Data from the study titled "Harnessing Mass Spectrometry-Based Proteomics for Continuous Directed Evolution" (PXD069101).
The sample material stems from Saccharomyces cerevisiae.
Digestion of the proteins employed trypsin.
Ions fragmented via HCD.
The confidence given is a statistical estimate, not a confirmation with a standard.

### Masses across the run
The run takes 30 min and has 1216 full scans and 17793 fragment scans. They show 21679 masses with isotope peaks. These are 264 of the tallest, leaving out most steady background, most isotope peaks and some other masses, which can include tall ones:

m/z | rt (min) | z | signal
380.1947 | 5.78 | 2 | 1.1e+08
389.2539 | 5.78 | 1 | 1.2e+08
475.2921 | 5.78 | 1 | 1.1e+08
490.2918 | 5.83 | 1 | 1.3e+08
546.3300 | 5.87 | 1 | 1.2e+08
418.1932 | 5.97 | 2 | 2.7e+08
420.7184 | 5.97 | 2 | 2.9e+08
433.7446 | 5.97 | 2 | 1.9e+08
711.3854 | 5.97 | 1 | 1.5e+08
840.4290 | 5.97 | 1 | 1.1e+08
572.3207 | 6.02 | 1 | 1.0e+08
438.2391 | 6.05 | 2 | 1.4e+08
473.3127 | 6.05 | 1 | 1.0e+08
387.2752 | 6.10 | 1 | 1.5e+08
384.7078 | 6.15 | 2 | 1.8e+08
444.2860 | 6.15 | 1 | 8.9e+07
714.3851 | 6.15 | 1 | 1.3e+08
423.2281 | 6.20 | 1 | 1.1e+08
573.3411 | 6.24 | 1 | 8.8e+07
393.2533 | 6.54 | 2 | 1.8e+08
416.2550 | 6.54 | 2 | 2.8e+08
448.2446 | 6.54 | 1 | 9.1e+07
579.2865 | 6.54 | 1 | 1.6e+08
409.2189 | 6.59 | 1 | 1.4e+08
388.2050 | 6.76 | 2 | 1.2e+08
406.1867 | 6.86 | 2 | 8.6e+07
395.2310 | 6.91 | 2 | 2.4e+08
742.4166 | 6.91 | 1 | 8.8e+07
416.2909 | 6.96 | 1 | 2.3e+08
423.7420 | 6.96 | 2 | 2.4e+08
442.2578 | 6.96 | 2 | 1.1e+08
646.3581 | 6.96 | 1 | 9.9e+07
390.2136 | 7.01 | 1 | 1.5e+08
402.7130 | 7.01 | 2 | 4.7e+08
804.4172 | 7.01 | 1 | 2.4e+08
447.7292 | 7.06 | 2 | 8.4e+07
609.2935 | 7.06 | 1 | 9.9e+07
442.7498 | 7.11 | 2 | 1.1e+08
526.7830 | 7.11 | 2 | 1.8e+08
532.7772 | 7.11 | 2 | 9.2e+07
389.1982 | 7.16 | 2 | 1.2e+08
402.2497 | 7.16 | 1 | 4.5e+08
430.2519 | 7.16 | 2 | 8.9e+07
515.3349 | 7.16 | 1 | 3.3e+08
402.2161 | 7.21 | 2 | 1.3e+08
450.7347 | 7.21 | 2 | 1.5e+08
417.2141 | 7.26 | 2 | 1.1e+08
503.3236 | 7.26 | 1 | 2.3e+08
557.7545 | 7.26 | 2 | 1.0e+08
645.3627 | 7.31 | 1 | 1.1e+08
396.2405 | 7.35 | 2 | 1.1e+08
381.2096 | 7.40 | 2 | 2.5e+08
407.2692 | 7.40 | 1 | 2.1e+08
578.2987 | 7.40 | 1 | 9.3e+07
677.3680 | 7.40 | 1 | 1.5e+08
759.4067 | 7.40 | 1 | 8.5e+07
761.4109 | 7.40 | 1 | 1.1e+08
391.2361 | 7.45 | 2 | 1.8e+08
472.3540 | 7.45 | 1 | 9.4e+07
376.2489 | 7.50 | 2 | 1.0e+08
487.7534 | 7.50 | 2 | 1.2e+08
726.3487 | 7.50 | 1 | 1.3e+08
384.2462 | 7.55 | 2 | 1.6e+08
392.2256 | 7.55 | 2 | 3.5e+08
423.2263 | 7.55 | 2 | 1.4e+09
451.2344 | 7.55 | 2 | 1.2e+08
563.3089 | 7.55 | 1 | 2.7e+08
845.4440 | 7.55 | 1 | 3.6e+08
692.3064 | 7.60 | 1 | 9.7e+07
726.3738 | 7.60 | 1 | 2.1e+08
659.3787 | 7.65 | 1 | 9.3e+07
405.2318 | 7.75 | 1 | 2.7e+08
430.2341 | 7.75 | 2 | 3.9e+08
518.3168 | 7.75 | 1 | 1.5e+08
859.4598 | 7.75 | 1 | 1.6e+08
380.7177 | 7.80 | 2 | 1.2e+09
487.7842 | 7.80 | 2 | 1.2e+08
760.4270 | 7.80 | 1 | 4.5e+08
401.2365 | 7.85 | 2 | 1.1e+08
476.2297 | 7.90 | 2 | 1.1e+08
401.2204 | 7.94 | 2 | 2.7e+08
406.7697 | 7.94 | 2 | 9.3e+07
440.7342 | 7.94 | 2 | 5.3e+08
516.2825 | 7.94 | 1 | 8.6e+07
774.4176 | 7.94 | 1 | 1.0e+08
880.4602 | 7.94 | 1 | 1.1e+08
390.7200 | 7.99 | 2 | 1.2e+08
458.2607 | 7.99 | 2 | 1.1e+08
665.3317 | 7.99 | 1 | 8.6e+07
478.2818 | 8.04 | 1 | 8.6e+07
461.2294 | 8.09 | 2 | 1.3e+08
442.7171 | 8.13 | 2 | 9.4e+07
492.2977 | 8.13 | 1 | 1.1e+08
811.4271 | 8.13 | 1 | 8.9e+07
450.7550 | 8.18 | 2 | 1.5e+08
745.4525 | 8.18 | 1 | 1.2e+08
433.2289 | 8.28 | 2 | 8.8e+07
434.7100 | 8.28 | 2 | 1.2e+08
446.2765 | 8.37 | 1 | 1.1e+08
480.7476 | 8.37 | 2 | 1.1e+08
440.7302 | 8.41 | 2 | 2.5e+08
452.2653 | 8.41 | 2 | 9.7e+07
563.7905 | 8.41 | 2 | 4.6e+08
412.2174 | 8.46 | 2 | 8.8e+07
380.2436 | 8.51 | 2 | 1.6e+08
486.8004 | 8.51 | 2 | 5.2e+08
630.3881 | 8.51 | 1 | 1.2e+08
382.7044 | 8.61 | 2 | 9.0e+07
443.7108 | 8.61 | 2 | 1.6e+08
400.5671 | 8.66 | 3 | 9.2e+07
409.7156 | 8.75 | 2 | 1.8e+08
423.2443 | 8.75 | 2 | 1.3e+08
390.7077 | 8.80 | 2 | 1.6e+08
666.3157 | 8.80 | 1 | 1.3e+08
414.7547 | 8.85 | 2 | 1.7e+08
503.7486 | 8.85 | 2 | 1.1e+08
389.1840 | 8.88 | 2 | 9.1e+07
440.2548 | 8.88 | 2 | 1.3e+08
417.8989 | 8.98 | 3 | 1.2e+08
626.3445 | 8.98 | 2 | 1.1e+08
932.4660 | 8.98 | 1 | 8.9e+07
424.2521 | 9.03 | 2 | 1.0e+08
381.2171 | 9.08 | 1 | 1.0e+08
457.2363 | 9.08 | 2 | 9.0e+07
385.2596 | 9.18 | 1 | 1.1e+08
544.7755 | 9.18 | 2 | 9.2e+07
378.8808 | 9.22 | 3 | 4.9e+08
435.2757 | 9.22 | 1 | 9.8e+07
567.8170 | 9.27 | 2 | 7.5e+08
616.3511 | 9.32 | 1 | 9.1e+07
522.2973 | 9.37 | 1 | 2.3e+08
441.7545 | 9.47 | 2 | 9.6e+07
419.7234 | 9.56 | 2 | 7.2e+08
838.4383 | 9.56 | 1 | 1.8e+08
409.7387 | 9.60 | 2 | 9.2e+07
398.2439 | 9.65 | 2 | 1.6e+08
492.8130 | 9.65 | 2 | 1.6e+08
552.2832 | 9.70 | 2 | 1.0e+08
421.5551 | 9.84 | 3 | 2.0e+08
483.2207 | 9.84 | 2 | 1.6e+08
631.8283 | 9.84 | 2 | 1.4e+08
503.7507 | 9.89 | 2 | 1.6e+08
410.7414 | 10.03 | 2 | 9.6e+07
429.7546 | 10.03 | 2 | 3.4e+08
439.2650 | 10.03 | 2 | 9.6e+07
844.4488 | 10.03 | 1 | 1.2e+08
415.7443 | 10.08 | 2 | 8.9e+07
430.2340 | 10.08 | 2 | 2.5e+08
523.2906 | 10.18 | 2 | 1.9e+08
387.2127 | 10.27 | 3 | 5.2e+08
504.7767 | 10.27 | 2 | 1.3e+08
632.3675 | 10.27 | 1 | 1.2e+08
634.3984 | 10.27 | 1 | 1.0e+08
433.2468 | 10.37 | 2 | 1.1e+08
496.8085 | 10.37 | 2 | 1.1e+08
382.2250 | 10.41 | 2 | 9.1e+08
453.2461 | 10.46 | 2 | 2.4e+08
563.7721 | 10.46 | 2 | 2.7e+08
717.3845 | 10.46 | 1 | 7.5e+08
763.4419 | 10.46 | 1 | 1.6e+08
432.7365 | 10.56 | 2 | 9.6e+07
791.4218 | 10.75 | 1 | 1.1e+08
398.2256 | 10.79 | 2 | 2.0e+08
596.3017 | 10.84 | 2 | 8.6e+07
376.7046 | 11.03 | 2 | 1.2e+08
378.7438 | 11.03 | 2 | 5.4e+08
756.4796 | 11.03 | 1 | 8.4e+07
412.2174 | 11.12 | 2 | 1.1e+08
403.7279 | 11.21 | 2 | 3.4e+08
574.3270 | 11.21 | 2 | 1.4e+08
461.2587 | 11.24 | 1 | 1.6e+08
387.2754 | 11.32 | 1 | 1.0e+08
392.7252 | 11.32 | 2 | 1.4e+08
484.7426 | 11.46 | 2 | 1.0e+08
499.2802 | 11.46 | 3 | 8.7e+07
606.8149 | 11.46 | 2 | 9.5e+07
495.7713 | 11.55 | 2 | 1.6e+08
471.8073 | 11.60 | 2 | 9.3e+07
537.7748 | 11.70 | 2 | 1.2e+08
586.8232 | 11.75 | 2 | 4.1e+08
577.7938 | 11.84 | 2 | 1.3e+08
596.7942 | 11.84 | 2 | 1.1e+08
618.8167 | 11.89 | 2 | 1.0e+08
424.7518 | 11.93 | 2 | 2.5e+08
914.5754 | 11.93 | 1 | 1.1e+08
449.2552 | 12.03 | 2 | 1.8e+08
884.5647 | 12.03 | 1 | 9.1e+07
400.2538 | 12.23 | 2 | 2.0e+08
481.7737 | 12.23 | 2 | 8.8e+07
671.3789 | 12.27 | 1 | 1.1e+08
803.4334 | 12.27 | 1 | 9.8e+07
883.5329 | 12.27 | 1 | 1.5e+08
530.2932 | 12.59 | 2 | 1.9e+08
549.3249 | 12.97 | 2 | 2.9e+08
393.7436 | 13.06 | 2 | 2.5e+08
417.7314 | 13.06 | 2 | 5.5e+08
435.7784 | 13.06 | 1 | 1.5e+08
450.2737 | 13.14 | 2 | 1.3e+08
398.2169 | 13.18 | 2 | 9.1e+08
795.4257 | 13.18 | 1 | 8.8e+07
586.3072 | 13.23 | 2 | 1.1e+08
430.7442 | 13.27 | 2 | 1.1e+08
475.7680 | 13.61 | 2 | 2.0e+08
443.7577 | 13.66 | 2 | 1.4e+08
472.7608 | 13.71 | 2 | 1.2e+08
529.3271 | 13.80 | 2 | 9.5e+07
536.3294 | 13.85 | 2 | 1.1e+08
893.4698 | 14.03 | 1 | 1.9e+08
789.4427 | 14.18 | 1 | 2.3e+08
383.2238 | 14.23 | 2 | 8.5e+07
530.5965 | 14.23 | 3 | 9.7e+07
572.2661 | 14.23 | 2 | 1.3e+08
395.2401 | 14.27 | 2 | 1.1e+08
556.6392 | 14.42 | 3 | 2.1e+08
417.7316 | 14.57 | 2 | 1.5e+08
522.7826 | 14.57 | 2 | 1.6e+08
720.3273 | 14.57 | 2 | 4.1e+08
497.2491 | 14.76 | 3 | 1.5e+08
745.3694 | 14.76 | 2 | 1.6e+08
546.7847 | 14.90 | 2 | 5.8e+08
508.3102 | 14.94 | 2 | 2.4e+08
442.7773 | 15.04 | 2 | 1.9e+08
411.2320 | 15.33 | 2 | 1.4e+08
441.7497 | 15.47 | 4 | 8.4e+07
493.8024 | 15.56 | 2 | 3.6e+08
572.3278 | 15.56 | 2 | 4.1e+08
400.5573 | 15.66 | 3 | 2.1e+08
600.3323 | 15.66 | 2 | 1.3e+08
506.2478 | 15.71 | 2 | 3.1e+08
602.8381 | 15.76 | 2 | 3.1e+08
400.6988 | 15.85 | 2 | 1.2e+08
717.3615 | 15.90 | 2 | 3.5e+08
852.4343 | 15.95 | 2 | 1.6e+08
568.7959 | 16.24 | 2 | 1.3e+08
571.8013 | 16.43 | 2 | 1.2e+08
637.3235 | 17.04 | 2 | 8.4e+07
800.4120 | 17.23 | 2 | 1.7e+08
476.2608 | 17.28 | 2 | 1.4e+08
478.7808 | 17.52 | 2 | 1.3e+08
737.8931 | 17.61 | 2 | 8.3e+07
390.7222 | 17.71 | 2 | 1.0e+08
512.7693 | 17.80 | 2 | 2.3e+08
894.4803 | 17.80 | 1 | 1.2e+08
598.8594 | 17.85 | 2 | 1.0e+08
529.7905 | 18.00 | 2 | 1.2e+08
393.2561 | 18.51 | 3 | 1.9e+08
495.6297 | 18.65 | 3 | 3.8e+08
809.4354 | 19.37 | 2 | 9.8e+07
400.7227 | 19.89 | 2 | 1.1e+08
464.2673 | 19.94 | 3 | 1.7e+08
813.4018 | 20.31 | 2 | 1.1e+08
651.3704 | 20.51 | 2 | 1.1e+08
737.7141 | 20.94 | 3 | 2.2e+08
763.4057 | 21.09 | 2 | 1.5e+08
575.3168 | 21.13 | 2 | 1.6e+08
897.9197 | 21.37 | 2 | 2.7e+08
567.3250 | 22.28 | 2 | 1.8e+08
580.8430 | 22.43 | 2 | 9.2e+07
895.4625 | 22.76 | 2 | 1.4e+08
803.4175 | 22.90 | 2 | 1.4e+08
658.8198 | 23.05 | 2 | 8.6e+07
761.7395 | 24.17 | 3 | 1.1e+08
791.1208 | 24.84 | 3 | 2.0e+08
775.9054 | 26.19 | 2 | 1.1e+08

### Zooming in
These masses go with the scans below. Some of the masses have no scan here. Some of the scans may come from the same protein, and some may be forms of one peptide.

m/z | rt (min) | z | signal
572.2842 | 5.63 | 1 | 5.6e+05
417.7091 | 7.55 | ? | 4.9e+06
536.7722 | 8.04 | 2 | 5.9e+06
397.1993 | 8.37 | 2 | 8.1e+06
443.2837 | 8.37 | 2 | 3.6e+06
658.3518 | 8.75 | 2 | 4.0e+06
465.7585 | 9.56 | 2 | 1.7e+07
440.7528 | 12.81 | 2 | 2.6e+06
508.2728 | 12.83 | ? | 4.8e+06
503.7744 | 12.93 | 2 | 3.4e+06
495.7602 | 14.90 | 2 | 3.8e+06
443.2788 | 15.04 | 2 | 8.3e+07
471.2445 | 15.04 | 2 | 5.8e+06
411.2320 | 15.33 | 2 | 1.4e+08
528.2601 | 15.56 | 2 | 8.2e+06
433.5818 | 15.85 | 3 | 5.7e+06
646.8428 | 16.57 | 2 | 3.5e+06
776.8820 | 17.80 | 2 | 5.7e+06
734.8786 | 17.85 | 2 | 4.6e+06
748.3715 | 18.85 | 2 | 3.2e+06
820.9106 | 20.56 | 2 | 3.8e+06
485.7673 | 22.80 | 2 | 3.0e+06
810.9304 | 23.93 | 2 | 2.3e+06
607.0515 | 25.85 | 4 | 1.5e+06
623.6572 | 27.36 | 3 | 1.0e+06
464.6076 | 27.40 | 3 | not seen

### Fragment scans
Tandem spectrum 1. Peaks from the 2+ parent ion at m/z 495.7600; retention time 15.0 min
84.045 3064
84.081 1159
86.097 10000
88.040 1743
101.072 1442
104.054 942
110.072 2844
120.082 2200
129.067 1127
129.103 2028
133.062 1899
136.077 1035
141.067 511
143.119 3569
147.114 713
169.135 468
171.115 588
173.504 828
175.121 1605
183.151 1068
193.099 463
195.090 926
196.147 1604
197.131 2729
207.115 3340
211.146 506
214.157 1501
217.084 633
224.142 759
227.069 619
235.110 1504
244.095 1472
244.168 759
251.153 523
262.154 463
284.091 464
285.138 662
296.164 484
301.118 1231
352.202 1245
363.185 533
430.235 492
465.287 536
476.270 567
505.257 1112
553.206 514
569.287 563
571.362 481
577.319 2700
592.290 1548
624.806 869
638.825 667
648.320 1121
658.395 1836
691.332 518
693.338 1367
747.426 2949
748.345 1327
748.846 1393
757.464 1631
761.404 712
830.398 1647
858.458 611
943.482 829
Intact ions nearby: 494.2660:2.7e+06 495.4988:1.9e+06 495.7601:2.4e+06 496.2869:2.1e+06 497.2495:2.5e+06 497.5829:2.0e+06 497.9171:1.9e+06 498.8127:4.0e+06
Identified fragments: 175.121 (y1 +R) | 363.185 (y3 +MG) | 476.270 (y4 +L) | 577.319 (y5 +T) | 747.426 (y7 +GI) | 244.095 (b2 +DQ) | 301.118 (b3 +G) | 858.458 (y8-NH3) | 227.069 (b2-NH3) | 284.091 (b3-NH3) | 88.040 (a1) | 84.045 (Imm-Q-NH3) | 86.097 (Imm-L/I) | 101.072 (Imm-Q) | 104.054 (Imm-M)
Shortlist:
* DQGITLMGR: 99%

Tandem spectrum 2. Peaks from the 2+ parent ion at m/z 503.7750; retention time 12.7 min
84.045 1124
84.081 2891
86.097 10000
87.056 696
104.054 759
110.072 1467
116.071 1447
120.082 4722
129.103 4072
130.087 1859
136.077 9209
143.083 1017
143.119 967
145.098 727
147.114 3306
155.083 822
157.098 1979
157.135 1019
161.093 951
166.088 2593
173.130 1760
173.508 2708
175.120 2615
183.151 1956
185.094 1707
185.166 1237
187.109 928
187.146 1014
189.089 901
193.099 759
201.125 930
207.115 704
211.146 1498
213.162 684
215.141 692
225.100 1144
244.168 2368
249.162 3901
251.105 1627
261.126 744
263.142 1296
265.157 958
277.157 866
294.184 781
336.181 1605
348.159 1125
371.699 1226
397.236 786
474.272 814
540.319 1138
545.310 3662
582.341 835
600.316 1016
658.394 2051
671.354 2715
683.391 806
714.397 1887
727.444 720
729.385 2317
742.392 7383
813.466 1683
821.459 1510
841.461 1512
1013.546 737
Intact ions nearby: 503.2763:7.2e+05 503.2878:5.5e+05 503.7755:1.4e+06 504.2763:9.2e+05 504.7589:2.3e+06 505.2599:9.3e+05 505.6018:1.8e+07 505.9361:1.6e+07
Identified fragments: 166.088 (y1 +F) | 265.157 (y2 +V) | 600.316 (b6) | 671.354 (b7 +A) | 336.181 (b7^2+) | 742.392 (b8 +A) | 371.699 (b8^2+) | 841.461 (b9 +V) | 714.397 (a8) | 813.466 (a9) | 120.082 (Imm-F)
Shortlist:
* SRPSTAAAVF: 55%

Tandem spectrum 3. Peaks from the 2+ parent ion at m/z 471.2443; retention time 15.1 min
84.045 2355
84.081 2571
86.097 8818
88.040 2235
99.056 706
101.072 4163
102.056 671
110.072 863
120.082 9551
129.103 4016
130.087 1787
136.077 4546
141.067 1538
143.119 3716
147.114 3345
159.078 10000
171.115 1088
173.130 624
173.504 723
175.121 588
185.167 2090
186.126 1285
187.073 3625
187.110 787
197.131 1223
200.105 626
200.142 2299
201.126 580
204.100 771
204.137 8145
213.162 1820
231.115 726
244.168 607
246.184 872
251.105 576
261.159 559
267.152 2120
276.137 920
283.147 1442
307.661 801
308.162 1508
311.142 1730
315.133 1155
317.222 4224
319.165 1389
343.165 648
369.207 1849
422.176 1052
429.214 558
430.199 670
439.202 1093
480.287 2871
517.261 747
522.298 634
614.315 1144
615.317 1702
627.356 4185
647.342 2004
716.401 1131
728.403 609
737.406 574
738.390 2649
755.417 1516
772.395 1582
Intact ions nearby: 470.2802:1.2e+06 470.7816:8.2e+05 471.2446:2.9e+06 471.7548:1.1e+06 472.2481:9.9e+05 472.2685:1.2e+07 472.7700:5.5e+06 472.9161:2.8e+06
Identified fragments: 147.114 (y1 +K) | 204.137 (y2 +G) | 317.222 (y3 +L) | 480.287 (y4 +Y) | 627.356 (y5 +F) | 755.417 (y6 +Q) | 187.073 (b2 +DA) | 315.133 (b3 +Q) | 129.103 (y1-H2O) | 130.087 (y1-NH3) | 186.126 (y2-H2O) | 187.110 (y2-NH3) | 738.390 (y6-NH3) | 88.040 (a1) | 159.078 (a2) | 143.119 (int(LG-CO)) | 171.115 (int(LG)) | 200.105 (int(AQ)) | 276.137 (int(QF)) | 283.147 (int(FY-CO)) | 311.142 (int(FY)) | 439.202 (int(QFY)) | 84.045 (Imm-Q-NH3) | 84.081 (Imm-K-NH3) | 86.097 (Imm-L/I) | 101.072 (Imm-Q) | 120.082 (Imm-F) | 136.077 (Imm-Y)
Shortlist:
* DAQFYLGK: 99%

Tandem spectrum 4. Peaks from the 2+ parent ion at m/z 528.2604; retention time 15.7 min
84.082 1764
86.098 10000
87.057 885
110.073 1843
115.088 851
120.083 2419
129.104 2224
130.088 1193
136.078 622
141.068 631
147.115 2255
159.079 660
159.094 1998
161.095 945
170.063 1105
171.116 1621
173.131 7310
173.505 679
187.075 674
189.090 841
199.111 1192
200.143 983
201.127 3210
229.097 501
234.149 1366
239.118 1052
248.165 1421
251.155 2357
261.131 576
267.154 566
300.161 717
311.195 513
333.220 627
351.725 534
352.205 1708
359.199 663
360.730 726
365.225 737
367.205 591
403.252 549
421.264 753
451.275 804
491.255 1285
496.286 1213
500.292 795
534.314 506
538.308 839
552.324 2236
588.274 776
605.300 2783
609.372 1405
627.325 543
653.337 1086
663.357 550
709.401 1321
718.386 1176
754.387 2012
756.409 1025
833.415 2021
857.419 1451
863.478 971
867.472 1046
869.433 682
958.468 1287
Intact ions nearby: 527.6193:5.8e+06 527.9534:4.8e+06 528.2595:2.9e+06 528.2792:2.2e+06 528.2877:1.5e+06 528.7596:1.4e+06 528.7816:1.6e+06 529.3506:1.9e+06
Identified fragments: 147.115 (y1 +K) | 365.225 (y3 +FA) | 627.325 (y5 +FD) | 857.419 (y7 +TE) | 958.468 (y8 +T) | 199.111 (b2 +PT) | 300.161 (b3 +T) | 129.104 (y1-H2O) | 130.088 (y1-NH3) | 200.143 (y2-H2O) | 201.127 (y2-NH3) | 171.116 (a2) | 84.082 (Imm-K-NH3) | 120.083 (Imm-F)
Shortlist:
* PTTEFDFAK: 99%

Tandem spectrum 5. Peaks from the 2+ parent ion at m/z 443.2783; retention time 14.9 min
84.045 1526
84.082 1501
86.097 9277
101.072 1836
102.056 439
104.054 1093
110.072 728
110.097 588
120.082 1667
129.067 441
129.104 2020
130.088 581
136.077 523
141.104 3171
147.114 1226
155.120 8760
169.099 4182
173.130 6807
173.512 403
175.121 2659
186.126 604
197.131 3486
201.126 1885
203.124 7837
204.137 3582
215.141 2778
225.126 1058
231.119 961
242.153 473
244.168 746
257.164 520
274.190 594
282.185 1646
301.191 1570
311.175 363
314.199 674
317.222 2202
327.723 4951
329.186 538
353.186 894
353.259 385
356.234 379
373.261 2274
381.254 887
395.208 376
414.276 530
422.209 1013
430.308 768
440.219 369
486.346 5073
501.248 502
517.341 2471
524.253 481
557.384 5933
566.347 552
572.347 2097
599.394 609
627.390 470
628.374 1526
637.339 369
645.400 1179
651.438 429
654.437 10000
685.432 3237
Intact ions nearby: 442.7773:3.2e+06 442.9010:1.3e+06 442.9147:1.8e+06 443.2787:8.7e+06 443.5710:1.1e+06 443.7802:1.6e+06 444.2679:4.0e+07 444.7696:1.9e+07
Identified fragments: 147.114 (y1 +K) | 244.168 (y2 +P) | 301.191 (y3 +G) | 414.276 (y4 +I) | 572.347 (y6 +GT) | 685.432 (y7 +I) | 201.126 (b2 +SI) | 129.104 (y1-H2O) | 130.088 (y1-NH3) | 173.130 (a2) | 329.186 (int(GTIG)) | 84.082 (Imm-K-NH3) | 86.097 (Imm-L/I)
Shortlist:
* SIIGTIGPK: 90%
Likely co-fragmented peptide: VMPAIVVR, charge 2, m/z 442.77; its peaks: 175.121 (y1) | 231.119 (b2) | 274.190 (y2) | 373.261 (y3) | 486.346 (y4) | 557.384 (y5) | 654.437 (y6)

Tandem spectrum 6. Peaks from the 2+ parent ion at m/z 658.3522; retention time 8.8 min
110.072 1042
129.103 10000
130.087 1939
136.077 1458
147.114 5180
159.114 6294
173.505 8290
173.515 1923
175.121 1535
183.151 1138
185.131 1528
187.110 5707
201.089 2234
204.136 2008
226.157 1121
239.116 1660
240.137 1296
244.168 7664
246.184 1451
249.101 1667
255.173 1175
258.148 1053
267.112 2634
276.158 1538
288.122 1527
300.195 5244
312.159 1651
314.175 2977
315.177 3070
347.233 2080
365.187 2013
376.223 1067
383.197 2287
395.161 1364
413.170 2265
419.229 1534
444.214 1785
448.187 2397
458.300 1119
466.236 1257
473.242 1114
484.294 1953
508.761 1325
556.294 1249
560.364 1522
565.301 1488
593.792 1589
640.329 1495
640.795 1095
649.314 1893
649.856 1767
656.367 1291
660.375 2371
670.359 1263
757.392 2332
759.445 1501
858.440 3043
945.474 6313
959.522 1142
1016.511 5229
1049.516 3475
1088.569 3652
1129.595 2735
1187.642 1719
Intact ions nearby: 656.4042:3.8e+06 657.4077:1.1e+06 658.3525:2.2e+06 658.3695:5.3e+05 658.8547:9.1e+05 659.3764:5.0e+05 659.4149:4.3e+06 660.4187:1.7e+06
Identified fragments: 147.114 (y1 +K) | 246.184 (y2 +V) | 347.233 (y3 +T) | 484.294 (y4 +H) | 670.359 (y6 +AD) | 757.392 (y7 +S) | 858.440 (y8 +T) | 945.474 (y9 +S) | 473.242 (y9^2+) | 1016.511 (y10 +A) | 508.761 (y10^2+) | 1129.595 (y11 +L) | 565.301 (y11^2+) | 187.110 (b2 +SV) | 300.195 (b3 +L) | 129.103 (y1-H2O) | 130.087 (y1-NH3) | 556.294 (y11-H2O^2+) | 159.114 (a2) | 110.072 (Imm-H)
Shortlist:
* SVLASTSADHTVK: 99%

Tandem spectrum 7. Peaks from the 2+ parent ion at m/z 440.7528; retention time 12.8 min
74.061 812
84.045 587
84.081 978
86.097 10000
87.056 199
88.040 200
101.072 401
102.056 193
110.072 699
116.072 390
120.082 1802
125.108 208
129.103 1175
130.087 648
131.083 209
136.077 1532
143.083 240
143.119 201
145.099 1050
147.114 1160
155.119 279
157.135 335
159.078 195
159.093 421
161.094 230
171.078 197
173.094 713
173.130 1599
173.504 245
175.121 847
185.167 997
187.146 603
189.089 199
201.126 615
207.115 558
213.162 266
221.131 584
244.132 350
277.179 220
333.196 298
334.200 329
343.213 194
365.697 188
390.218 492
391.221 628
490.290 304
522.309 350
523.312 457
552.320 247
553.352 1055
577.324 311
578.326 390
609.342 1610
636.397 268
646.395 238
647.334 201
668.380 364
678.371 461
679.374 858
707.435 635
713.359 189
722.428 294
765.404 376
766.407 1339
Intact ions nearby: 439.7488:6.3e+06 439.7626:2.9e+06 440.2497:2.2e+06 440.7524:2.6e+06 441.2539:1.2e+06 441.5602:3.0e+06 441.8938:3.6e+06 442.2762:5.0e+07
Identified fragments: 175.121 (y1 +R) | 609.342 (y5) | 722.428 (y6 +L) | 159.078 (b2 +SA) | 131.083 (a2) | 86.097 (Imm-L/I) | 136.077 (Imm-Y)
Shortlist:
* SALYSALR: 45%
* GTIGITYR: 10%
The evidence is split between these peptides.

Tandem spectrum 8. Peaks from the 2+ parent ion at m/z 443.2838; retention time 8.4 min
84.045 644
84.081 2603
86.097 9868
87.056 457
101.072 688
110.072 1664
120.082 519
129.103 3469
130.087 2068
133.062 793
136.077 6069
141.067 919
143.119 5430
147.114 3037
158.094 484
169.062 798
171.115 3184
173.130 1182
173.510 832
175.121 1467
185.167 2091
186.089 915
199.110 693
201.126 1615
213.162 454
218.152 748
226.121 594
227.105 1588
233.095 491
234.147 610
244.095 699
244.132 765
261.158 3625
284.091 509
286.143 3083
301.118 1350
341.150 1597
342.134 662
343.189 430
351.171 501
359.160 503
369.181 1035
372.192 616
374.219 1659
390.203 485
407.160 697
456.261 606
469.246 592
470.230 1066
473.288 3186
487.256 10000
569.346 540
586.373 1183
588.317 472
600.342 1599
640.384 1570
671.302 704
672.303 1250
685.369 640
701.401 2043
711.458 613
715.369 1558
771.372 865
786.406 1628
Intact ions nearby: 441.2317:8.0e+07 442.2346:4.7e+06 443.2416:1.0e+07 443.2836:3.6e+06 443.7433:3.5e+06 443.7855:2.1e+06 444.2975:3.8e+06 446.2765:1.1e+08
Identified fragments: 147.114 (y1 +K) | 456.261 (b4) | 569.346 (b5 +L) | 640.384 (b6 +A) | 129.103 (y1-H2O) | 130.087 (y1-NH3) | 84.045 (Imm-E-H2O) | 84.081 (Imm-K-NH3) | 86.097 (Imm-L/I)
Shortlist:
* RVAELAVK: 85%
* RDILAAVK: 10%
The evidence is split between these peptides.

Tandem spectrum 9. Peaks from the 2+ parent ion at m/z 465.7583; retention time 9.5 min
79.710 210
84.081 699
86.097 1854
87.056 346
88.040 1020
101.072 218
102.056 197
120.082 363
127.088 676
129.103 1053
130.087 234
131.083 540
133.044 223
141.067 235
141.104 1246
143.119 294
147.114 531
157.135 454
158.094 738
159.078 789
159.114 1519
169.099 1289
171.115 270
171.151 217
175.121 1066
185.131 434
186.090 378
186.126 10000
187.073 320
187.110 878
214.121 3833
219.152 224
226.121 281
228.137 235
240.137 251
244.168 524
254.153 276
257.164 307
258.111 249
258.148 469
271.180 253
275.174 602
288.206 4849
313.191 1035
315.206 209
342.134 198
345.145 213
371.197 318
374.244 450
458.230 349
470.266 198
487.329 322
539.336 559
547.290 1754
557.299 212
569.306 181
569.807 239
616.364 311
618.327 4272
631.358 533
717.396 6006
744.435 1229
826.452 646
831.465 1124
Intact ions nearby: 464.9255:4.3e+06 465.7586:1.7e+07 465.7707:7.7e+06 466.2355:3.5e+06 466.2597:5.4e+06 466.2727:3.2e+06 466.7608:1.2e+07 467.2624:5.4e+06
Identified fragments: 175.121 (y1 +R) | 288.206 (y2 +L) | 547.290 (y5 +GSD) | 618.327 (y6 +A) | 717.396 (y7 +V) | 214.121 (b2 +NV) | 313.191 (b3 +V) | 158.094 (y1-NH3) | 271.180 (y2-NH3) | 87.056 (a1) | 186.126 (a2) | 143.119 (int(VA-CO)) | 171.115 (int(VA)) | 228.137 (int(VAG)) | 86.097 (Imm-L/I) | 88.040 (Imm-D)
Shortlist:
* NVVAGSDLR: 98%

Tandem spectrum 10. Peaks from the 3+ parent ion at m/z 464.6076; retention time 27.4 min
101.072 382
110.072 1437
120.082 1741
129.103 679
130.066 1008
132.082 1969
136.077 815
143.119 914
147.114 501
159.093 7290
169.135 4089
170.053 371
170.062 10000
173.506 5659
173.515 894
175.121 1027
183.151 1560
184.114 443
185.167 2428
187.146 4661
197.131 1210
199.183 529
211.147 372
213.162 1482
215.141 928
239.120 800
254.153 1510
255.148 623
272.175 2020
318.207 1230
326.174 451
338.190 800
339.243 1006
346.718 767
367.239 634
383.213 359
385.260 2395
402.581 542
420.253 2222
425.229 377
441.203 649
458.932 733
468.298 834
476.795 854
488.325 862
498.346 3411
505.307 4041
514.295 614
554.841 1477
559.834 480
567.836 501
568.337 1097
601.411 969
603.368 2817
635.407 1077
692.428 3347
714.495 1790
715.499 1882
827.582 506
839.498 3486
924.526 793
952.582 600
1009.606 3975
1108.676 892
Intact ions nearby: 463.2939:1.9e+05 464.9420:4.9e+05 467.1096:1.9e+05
Identified fragments: 175.121 (y1 +R) | 272.175 (y2 +P) | 385.260 (y3 +L) | 498.346 (y4 +L) | 635.407 (y5 +H) | 318.207 (y5^2+) | 692.428 (y6 +G) | 346.718 (y6^2+) | 839.498 (y7 +F) | 420.253 (y7^2+) | 952.582 (y8 +L) | 476.795 (y8^2+) | 1009.606 (y9 +G) | 505.307 (y9^2+) | 1108.676 (y10 +V) | 554.841 (y10^2+) | 603.368 (y11^2+ +P) | 402.581 (y11^3+) | 383.213 (b3 +WPV) | 255.148 (y2-NH3) | 458.932 (parent-NH3^3+) | 169.135 (int(PV-CO)) | 183.151 (int(LP-CO)) | 197.131 (int(PV)) | 211.147 (int(LP)) | 254.153 (int(PVG)) | 367.239 (int(PVGL)) | 110.072 (Imm-H) | 120.082 (Imm-F) | 159.093 (Imm-W)
Shortlist:
* WPVGLFGHLLPR: 99%

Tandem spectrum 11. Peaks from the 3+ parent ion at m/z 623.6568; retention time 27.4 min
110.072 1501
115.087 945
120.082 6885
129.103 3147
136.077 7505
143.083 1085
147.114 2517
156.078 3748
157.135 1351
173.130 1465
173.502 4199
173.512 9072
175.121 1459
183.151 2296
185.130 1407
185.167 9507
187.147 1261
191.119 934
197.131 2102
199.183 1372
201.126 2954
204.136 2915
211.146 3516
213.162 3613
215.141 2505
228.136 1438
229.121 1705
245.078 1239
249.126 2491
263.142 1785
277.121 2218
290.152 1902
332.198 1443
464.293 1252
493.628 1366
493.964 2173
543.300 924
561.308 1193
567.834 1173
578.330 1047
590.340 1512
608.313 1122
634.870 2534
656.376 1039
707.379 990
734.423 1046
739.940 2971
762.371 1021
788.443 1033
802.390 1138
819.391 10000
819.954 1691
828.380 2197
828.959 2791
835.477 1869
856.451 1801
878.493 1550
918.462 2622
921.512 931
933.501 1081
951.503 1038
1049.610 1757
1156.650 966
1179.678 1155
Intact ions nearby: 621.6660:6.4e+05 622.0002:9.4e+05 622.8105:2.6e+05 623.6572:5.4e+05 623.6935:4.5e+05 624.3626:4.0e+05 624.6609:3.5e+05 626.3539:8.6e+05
Identified fragments: 147.114 (y1 +K) | 204.136 (y2 +G) | 332.198 (y3 +Q) | 762.371 (y7) | 819.391 (y8 +G) | 918.462 (y9 +V) | 143.083 (b2 +AA) | 290.152 (b3 +F) | 561.308 (b6 +ASL) | 788.443 (b8 +LN) | 951.503 (b9 +Y) | 129.103 (y1-H2O) | 543.300 (b6-H2O) | 656.376 (b7-H2O) | 115.087 (a2) | 120.082 (Imm-F) | 136.077 (Imm-Y)
Shortlist:
* AAFASLLNYVGSDDLQGK: 99%

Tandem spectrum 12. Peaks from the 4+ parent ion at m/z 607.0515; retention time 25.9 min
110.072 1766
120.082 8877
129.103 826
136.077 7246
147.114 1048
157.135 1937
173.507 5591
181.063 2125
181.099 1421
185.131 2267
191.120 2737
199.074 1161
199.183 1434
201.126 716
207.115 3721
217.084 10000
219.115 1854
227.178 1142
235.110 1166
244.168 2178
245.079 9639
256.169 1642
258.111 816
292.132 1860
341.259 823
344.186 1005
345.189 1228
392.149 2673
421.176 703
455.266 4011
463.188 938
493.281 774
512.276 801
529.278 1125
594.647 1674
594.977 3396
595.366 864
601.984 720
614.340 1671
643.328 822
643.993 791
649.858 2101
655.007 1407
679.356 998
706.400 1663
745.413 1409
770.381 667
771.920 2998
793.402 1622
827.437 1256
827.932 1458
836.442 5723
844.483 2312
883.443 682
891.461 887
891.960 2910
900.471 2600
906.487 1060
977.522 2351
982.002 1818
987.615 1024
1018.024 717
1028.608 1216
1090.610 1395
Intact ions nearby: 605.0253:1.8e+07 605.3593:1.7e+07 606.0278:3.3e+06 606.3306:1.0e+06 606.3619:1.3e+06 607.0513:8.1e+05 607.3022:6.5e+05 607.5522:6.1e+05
Identified fragments: 147.114 (y1 +K) | 244.168 (y2 +P) | 455.266 (y4 +PN) | 679.356 (y6 +SH) | 793.402 (y7 +N) | 906.487 (y8 +L) | 977.522 (y9 +A) | 1090.610 (y10 +L) | 614.340 (y11^2+ +H) | 649.858 (y12^2+ +A) | 706.400 (y13^2+ +I) | 771.920 (y14^2+ +M) | 836.442 (y15^2+ +E) | 900.471 (y16^2+ +Q) | 982.002 (y17^2+ +Y) | 655.007 (y17^3+) | 245.079 (b2 +DE) | 392.149 (b3 +F) | 463.188 (b4 +A) | 129.103 (y1-H2O) | 827.437 (y15-H2O^2+) | 827.932 (y15-NH3^2+) | 891.461 (y16-H2O^2+) | 891.960 (y16-NH3^2+) | 217.084 (a2) | 157.135 (int(IA-CO)) | 185.131 (int(IA)) | 191.120 (int(FA-CO)) | 207.115 (int(AY-CO)) | 219.115 (int(FA)) | 235.110 (int(AY)) | 258.111 (int(QE)) | 292.132 (int(YQ)) | 421.176 (int(YQE)) | 110.072 (Imm-H) | 120.082 (Imm-F) | 136.077 (Imm-Y)
Shortlist:
* DEFAYQEMIAHLALNSHPNPK: 99%

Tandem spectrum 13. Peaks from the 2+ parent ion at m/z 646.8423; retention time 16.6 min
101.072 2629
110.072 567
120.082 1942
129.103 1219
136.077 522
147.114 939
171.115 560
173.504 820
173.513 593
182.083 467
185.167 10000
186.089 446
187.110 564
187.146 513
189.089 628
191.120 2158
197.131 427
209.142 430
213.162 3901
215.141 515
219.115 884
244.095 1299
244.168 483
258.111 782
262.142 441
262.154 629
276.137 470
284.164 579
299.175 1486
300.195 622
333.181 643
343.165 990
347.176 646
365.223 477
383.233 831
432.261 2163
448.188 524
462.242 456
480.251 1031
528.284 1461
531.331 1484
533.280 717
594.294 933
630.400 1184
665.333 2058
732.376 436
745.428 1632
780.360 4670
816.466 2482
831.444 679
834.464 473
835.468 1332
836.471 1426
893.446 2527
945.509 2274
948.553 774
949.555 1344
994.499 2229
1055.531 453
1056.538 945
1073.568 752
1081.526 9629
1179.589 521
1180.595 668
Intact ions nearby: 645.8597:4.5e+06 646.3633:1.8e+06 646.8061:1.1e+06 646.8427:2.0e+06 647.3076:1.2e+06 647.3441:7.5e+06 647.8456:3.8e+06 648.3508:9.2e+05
Identified fragments: 182.083 (y1 +Y) | 533.280 (y4 +HTL) | 732.376 (y6 +QA) | 831.444 (y7 +V) | 1179.589 (y10 +GQY) | 171.115 (b2 +LG) | 299.175 (b3 +Q) | 462.242 (b4 +Y) | 101.072 (Imm-Q) | 110.072 (Imm-H) | 136.077 (Imm-Y) | 1180.595 (y10 M+1)
Shortlist:
* LGQYVQAHTLY: 90%

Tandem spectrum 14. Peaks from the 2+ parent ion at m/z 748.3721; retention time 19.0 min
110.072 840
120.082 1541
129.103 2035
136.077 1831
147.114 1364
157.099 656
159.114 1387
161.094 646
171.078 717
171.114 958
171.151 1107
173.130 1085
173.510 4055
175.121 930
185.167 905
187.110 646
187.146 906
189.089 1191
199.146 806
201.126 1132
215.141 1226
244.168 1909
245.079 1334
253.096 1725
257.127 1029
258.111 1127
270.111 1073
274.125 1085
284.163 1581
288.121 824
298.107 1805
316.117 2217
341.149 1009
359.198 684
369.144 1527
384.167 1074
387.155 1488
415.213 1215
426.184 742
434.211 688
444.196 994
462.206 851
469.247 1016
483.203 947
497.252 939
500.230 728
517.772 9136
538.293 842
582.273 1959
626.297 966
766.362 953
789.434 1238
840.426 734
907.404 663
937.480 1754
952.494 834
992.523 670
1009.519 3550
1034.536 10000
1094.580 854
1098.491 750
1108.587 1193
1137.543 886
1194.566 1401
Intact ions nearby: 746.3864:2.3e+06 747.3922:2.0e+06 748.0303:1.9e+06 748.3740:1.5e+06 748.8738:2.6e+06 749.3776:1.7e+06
Identified fragments: 384.167 (y5) | 497.252 (y6 +I) | 626.297 (y7 +E) | 840.426 (y9 +TI) | 937.480 (y10 +P) | 469.247 (y10^2+) | 1034.536 (y11 +P) | 517.772 (y11^2+) | 1137.543 (y12 +C) | 1194.566 (y13 +G) | 189.089 (b2 +ST) | 359.198 (b4 +LG) | 462.206 (b5 +C) | 171.078 (b2-H2O) | 284.163 (b3-H2O) | 444.196 (b5-H2O) | 1094.580 (b11-H2O) | 161.094 (a2) | 434.211 (a5) | 274.125 (int(LGC)) | 538.293 (int(PPTIE)) | 110.072 (Imm-H)
Shortlist:
* STLGCPPTIEIGGGGH: 99%

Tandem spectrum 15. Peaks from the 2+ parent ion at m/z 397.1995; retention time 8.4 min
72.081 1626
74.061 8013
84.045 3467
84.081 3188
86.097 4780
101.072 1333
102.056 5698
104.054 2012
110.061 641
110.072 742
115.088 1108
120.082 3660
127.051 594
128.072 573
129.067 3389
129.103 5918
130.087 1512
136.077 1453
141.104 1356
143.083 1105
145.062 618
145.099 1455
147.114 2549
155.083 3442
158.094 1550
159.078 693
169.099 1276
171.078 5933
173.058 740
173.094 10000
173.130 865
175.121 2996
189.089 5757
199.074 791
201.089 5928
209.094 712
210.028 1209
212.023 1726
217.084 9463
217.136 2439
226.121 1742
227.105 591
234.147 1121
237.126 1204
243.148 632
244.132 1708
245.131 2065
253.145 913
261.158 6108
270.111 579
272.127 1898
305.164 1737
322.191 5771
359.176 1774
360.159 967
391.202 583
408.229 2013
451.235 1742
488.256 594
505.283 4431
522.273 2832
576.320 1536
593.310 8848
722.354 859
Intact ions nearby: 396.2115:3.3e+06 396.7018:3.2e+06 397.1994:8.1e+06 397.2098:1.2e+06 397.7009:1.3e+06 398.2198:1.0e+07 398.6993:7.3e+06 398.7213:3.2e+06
Identified fragments: 175.121 (y1 +R) | 322.191 (y2 +F) | 451.235 (y3 +E) | 522.273 (y4 +A) | 593.310 (y5 +A) | 722.354 (y6 +E) | 201.089 (b2 +AE) | 272.127 (b3 +A) | 158.094 (y1-NH3) | 305.164 (y2-NH3) | 173.094 (a2) | 244.132 (a3) | 84.045 (Imm-E-H2O) | 102.056 (Imm-E) | 120.082 (Imm-F)
Shortlist:
* AEAAEFR: 99%

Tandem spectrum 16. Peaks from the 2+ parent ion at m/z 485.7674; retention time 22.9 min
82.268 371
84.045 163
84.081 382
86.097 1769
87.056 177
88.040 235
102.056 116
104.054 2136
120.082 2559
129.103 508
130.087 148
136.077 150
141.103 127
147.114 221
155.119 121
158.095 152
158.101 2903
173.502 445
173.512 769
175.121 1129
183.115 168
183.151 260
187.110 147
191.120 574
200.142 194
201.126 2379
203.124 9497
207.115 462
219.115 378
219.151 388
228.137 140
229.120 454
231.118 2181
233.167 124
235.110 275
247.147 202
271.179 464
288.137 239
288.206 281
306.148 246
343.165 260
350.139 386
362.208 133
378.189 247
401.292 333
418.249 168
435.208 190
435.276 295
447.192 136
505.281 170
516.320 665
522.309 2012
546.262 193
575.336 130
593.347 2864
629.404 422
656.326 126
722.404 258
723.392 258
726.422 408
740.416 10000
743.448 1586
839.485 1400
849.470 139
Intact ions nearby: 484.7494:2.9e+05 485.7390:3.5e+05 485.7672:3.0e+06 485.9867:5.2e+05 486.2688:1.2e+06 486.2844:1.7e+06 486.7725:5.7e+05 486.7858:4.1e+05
Identified fragments: 175.121 (y1 +R) | 288.206 (y2 +I) | 435.276 (y3 +F) | 522.309 (y4 +S) | 593.347 (y5 +A) | 740.416 (y6 +F) | 839.485 (y7 +V) | 231.118 (b2 +MV) | 378.189 (b3 +F) | 158.095 (y1-NH3) | 271.179 (y2-NH3) | 418.249 (y3-NH3) | 505.281 (y4-NH3) | 575.336 (y5-H2O) | 722.404 (y6-H2O) | 723.392 (y6-NH3) | 203.124 (a2) | 191.120 (int(FA-CO)) | 207.115 (int(SF-CO)) | 219.115 (int(FA)) | 219.151 (int(VF-CO)) | 235.110 (int(SF)) | 247.147 (int(VF)) | 288.137 (int(FAS-H2O)) | 306.148 (int(FAS)) | 86.097 (Imm-L/I) | 104.054 (Imm-M) | 120.082 (Imm-F)
Shortlist:
* MVFASFIR: 99%

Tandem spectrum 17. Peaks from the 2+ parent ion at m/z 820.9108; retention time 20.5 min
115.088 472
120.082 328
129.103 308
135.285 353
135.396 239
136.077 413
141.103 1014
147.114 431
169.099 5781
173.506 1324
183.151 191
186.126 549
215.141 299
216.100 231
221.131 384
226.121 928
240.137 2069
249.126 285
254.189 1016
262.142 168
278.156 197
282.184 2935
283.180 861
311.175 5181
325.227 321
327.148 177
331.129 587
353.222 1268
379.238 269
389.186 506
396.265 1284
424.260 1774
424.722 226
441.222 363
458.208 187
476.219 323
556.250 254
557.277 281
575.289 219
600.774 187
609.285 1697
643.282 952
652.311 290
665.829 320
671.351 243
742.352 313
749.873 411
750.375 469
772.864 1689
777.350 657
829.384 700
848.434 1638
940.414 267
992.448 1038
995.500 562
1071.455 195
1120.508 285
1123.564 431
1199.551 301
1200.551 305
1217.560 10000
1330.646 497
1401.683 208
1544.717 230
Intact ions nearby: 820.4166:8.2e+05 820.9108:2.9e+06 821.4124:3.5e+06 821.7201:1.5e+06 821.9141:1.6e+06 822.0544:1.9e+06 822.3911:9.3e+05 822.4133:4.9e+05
Identified fragments: 147.114 (y1 +K) | 278.156 (y2 +M) | 441.222 (y3 +Y) | 556.250 (y4 +D) | 643.282 (y5 +S) | 742.352 (y6 +V) | 829.384 (y7 +S) | 992.448 (y8 +Y) | 1120.508 (y9 +Q) | 1217.560 (y10 +P) | 609.285 (y10^2+) | 1330.646 (y11 +I) | 665.829 (y11^2+) | 1401.683 (y12 +A) | 749.873 (y13^2+ +P) | 240.137 (b3 +AAP) | 311.175 (b4 +A) | 424.260 (b5 +I) | 129.103 (y1-H2O) | 1199.551 (y10-H2O) | 600.774 (y10-NH3^2+) | 115.088 (a2) | 283.180 (a4) | 396.265 (a5) | 141.103 (int(AP-CO)) | 169.099 (int(AP)) | 226.121 (int(PQ)) | 282.184 (int(PAI)) | 353.222 (int(APAI)) | 379.238 (int(PAIP)) | 389.186 (int(PQY)) | 476.219 (int(PQYS)) | 575.289 (int(PQYSV)) | 136.077 (Imm-Y) | 750.375 (y13^2+ M+1) | 1200.551 (y10-H2O M+1)
Shortlist:
* AAPAIPQYSVSDYMK: 99%

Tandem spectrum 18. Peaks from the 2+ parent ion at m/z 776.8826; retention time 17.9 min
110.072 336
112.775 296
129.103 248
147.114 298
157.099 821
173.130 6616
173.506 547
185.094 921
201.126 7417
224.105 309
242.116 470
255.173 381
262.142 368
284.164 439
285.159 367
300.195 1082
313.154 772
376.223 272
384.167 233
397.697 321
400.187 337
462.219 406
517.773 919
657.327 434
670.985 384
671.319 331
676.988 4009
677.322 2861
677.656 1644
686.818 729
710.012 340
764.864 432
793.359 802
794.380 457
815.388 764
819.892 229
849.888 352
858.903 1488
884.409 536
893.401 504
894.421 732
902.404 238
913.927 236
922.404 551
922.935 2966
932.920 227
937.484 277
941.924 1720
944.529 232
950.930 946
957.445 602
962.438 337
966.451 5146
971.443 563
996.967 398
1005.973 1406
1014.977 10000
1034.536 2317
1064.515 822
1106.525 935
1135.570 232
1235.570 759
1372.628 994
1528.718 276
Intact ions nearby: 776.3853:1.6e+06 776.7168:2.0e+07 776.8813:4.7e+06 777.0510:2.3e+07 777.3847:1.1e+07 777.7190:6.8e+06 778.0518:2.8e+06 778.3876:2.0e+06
Relative to scan 14, this peptide measures about 57.02 Da heavier. The peaks in common include scan 14's y5, y10, y11 and y11^2+.
Identified fragments: 384.167 (y5) | 937.484 (y10) | 1034.536 (y11 +P) | 517.773 (y11^2+) | 284.164 (b3-H2O) | 110.072 (Imm-H)
Shortlist:
* STLGC(cam)PPTIEIGGGGH: 60%

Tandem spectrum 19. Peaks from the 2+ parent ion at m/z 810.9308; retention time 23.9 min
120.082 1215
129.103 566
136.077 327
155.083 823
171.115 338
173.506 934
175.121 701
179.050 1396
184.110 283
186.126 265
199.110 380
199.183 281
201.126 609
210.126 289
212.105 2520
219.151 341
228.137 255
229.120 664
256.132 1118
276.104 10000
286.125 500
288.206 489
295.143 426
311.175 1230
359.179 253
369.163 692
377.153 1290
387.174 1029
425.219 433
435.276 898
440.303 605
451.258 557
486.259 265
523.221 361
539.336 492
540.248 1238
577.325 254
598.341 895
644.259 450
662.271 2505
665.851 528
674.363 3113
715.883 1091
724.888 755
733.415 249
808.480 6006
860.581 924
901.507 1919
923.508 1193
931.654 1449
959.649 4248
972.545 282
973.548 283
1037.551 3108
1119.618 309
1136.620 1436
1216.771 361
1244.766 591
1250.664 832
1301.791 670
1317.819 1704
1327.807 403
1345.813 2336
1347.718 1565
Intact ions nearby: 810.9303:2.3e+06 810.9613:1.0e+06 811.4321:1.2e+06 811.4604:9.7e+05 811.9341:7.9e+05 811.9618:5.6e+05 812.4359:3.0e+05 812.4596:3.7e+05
Identified fragments: 175.121 (y1 +R) | 288.206 (y2 +L) | 435.276 (y3 +F) | 598.341 (y4 +Y) | 808.480 (y6 +PI) | 923.508 (y7 +D) | 1037.551 (y8 +N) | 1136.620 (y9 +V) | 1250.664 (y10 +N) | 1347.718 (y11 +P) | 674.363 (y11^2+) | 724.888 (y12^2+ +T) | 665.851 (y11-NH3^2+) | 715.883 (y12-H2O^2+) | 155.083 (b2-H2O) | 256.132 (b3-H2O) | 311.175 (int(PNV)) | 425.219 (int(PNVN)) | 540.248 (int(PNVND)) | 120.082 (Imm-F) | 136.077 (Imm-Y)
Shortlist:
* ATTPNVNDPIYFLR: 99%

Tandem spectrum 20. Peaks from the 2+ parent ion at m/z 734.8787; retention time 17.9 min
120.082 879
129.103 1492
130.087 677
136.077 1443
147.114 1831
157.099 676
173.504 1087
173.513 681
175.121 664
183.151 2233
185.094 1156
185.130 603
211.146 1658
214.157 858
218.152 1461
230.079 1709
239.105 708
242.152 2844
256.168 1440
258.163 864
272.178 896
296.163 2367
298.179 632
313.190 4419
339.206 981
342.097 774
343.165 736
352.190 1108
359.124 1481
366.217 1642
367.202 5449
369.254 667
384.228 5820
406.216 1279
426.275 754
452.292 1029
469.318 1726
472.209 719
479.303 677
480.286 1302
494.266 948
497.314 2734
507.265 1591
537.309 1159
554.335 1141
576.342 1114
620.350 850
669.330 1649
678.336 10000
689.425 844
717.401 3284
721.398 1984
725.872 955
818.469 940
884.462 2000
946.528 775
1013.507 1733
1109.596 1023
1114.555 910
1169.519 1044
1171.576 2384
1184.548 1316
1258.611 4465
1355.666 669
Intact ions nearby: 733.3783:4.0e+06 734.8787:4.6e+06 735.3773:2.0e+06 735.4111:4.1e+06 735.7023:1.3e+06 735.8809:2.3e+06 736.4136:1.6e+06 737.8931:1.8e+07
Identified fragments: 147.114 (y1 +K) | 218.152 (y2 +A) | 406.216 (y4 +GM) | 507.265 (y5 +T) | 620.350 (y6 +L) | 721.398 (y7 +T) | 884.462 (y8 +Y) | 1013.507 (y9 +E) | 1114.555 (y10 +T) | 1171.576 (y11 +G) | 1258.611 (y12 +S) | 1355.666 (y13 +P) | 678.336 (y13^2+) | 211.146 (b2 +LP) | 298.179 (b3 +S) | 129.103 (y1-H2O) | 130.087 (y1-NH3) | 669.330 (y13-H2O^2+) | 183.151 (a2) | 725.872 (parent-H2O^2+) | 343.165 (int(PSGT)) | 472.209 (int(PSGTE)) | 136.077 (Imm-Y)
Shortlist:
* LPSGTEYTLTGMAK: 99%

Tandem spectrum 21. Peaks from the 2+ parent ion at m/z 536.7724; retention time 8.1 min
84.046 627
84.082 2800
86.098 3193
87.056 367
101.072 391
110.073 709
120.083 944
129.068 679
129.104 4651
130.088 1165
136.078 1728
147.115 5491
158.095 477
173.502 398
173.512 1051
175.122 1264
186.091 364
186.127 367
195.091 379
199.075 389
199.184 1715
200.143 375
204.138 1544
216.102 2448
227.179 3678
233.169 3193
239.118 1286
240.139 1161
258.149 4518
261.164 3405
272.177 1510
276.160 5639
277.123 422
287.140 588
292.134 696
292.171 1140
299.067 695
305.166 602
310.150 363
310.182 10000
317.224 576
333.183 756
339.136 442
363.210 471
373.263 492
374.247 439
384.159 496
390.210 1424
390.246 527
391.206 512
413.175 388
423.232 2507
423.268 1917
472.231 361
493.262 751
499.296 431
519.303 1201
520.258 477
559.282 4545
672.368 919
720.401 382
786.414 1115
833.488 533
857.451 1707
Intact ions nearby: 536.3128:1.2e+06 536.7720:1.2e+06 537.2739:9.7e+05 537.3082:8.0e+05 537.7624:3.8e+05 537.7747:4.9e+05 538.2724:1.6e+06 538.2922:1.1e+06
Identified fragments: 147.115 (y1 +K) | 276.160 (y2 +E) | 333.183 (y3 +G) | 559.282 (y5 +PE) | 672.368 (y6 +L) | 786.414 (y7 +N) | 857.451 (y8 +A) | 216.102 (b2 +TN) | 287.140 (b3 +A) | 129.104 (y1-H2O) | 130.088 (y1-NH3) | 258.149 (y2-H2O) | 199.075 (b2-NH3) | 384.159 (b4-NH3) | 413.175 (int(PEGE)) | 84.046 (Imm-E-H2O) | 84.082 (Imm-K-NH3) | 86.098 (Imm-L/I) | 87.056 (Imm-N)
Shortlist:
* TNANLPEGEK: 99%

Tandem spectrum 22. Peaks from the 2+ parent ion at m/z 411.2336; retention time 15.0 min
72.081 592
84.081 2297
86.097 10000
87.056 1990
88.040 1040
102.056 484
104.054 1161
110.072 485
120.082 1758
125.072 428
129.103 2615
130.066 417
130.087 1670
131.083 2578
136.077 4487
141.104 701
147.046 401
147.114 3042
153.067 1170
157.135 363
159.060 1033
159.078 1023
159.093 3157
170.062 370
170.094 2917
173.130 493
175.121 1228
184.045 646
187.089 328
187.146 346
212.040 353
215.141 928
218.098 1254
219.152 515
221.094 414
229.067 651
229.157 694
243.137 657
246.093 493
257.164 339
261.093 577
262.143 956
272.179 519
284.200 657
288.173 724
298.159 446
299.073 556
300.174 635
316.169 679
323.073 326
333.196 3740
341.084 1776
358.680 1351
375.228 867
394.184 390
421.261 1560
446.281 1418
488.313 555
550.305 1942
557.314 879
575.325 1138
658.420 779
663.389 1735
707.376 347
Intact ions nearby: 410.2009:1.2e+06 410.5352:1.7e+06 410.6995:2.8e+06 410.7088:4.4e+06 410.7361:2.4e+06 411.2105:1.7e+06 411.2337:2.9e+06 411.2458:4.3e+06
Identified fragments: 175.121 (y1 +R) | 421.261 (y3 +FV) | 550.305 (y4 +E) | 663.389 (y5 +L) | 159.078 (b2 +SA) | 257.164 (y2-NH3) | 131.083 (a2) | 72.081 (Imm-V) | 86.097 (Imm-L/I) | 102.056 (Imm-E) | 120.082 (Imm-F)
Shortlist:
* SALEFVR: 98%

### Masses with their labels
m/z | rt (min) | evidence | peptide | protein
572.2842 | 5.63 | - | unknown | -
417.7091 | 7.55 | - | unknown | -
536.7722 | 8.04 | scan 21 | TNANLPEGEK | THR4
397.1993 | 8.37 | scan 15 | AEAAEFR | SCL1
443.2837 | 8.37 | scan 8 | RVAELAVK | ADE1
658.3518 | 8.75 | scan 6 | SVLASTSADHTVK | PWP1
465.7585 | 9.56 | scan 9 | NVVAGSDLR | CDC19
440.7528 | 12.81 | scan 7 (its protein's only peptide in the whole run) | SALYSALR (only a guess) | LPL1, if the peptide is right (rests on one peptide)
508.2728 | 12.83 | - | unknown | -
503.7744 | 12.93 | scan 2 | SRPSTAAAVF (uncertain) | ARG7, if the peptide is right
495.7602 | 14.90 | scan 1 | DQGITLMGR | SSH1
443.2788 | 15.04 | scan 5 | SIIGTIGPK | CDC19 (or a close relative)
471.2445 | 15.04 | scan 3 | DAQFYLGK | RPL33A
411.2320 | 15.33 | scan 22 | SALEFVR | ARB1
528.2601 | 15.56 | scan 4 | PTTEFDFAK | GPH1
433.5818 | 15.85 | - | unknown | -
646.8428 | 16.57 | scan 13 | LGQYVQAHTLY | PRE10
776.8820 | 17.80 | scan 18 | STLGC(cam)PPTIEIGGGGH (uncertain) | MIR1, if the peptide is right
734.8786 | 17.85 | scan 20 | LPSGTEYTLTGMAK | ARG7
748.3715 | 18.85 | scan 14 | STLGCPPTIEIGGGGH | MIR1
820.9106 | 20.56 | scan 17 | AAPAIPQYSVSDYMK | MIR1
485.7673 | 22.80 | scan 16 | MVFASFIR | CDC19
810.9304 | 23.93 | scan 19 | ATTPNVNDPIYFLR | SSH1
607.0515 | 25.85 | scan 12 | DEFAYQEMIAHLALNSHPNPK | SPE3
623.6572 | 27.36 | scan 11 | AAFASLLNYVGSDDLQGK | ERG13
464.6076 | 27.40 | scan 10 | WPVGLFGHLLPR | GPH1

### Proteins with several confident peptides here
- Scans 1 and 19: 2 peptides of Sec sixty-one protein homolog (SSH1, P38353). These scans cover residues 56-69 and 402-410 of its 490 residues.
- Scans 4 and 10: 2 peptides of Glycogen phosphorylase (GPH1, P06738). These scans cover residues 307-315 and 438-449 of its 902 residues.
- Scans 5, 9 and 16: 3 peptides of Pyruvate kinase 1 (CDC19, P00549). These scans cover residues 11-19, 22-30 and 209-216 of its 500 residues. 1 of the peptides could also come from a close relative.
- Scans 14 and 17: 2 peptides of Mitochondrial phosphate carrier protein (MIR1, P23641). These scans cover residues 5-19 and 296-311 of its 311 residues. Scan 18 may belong here too.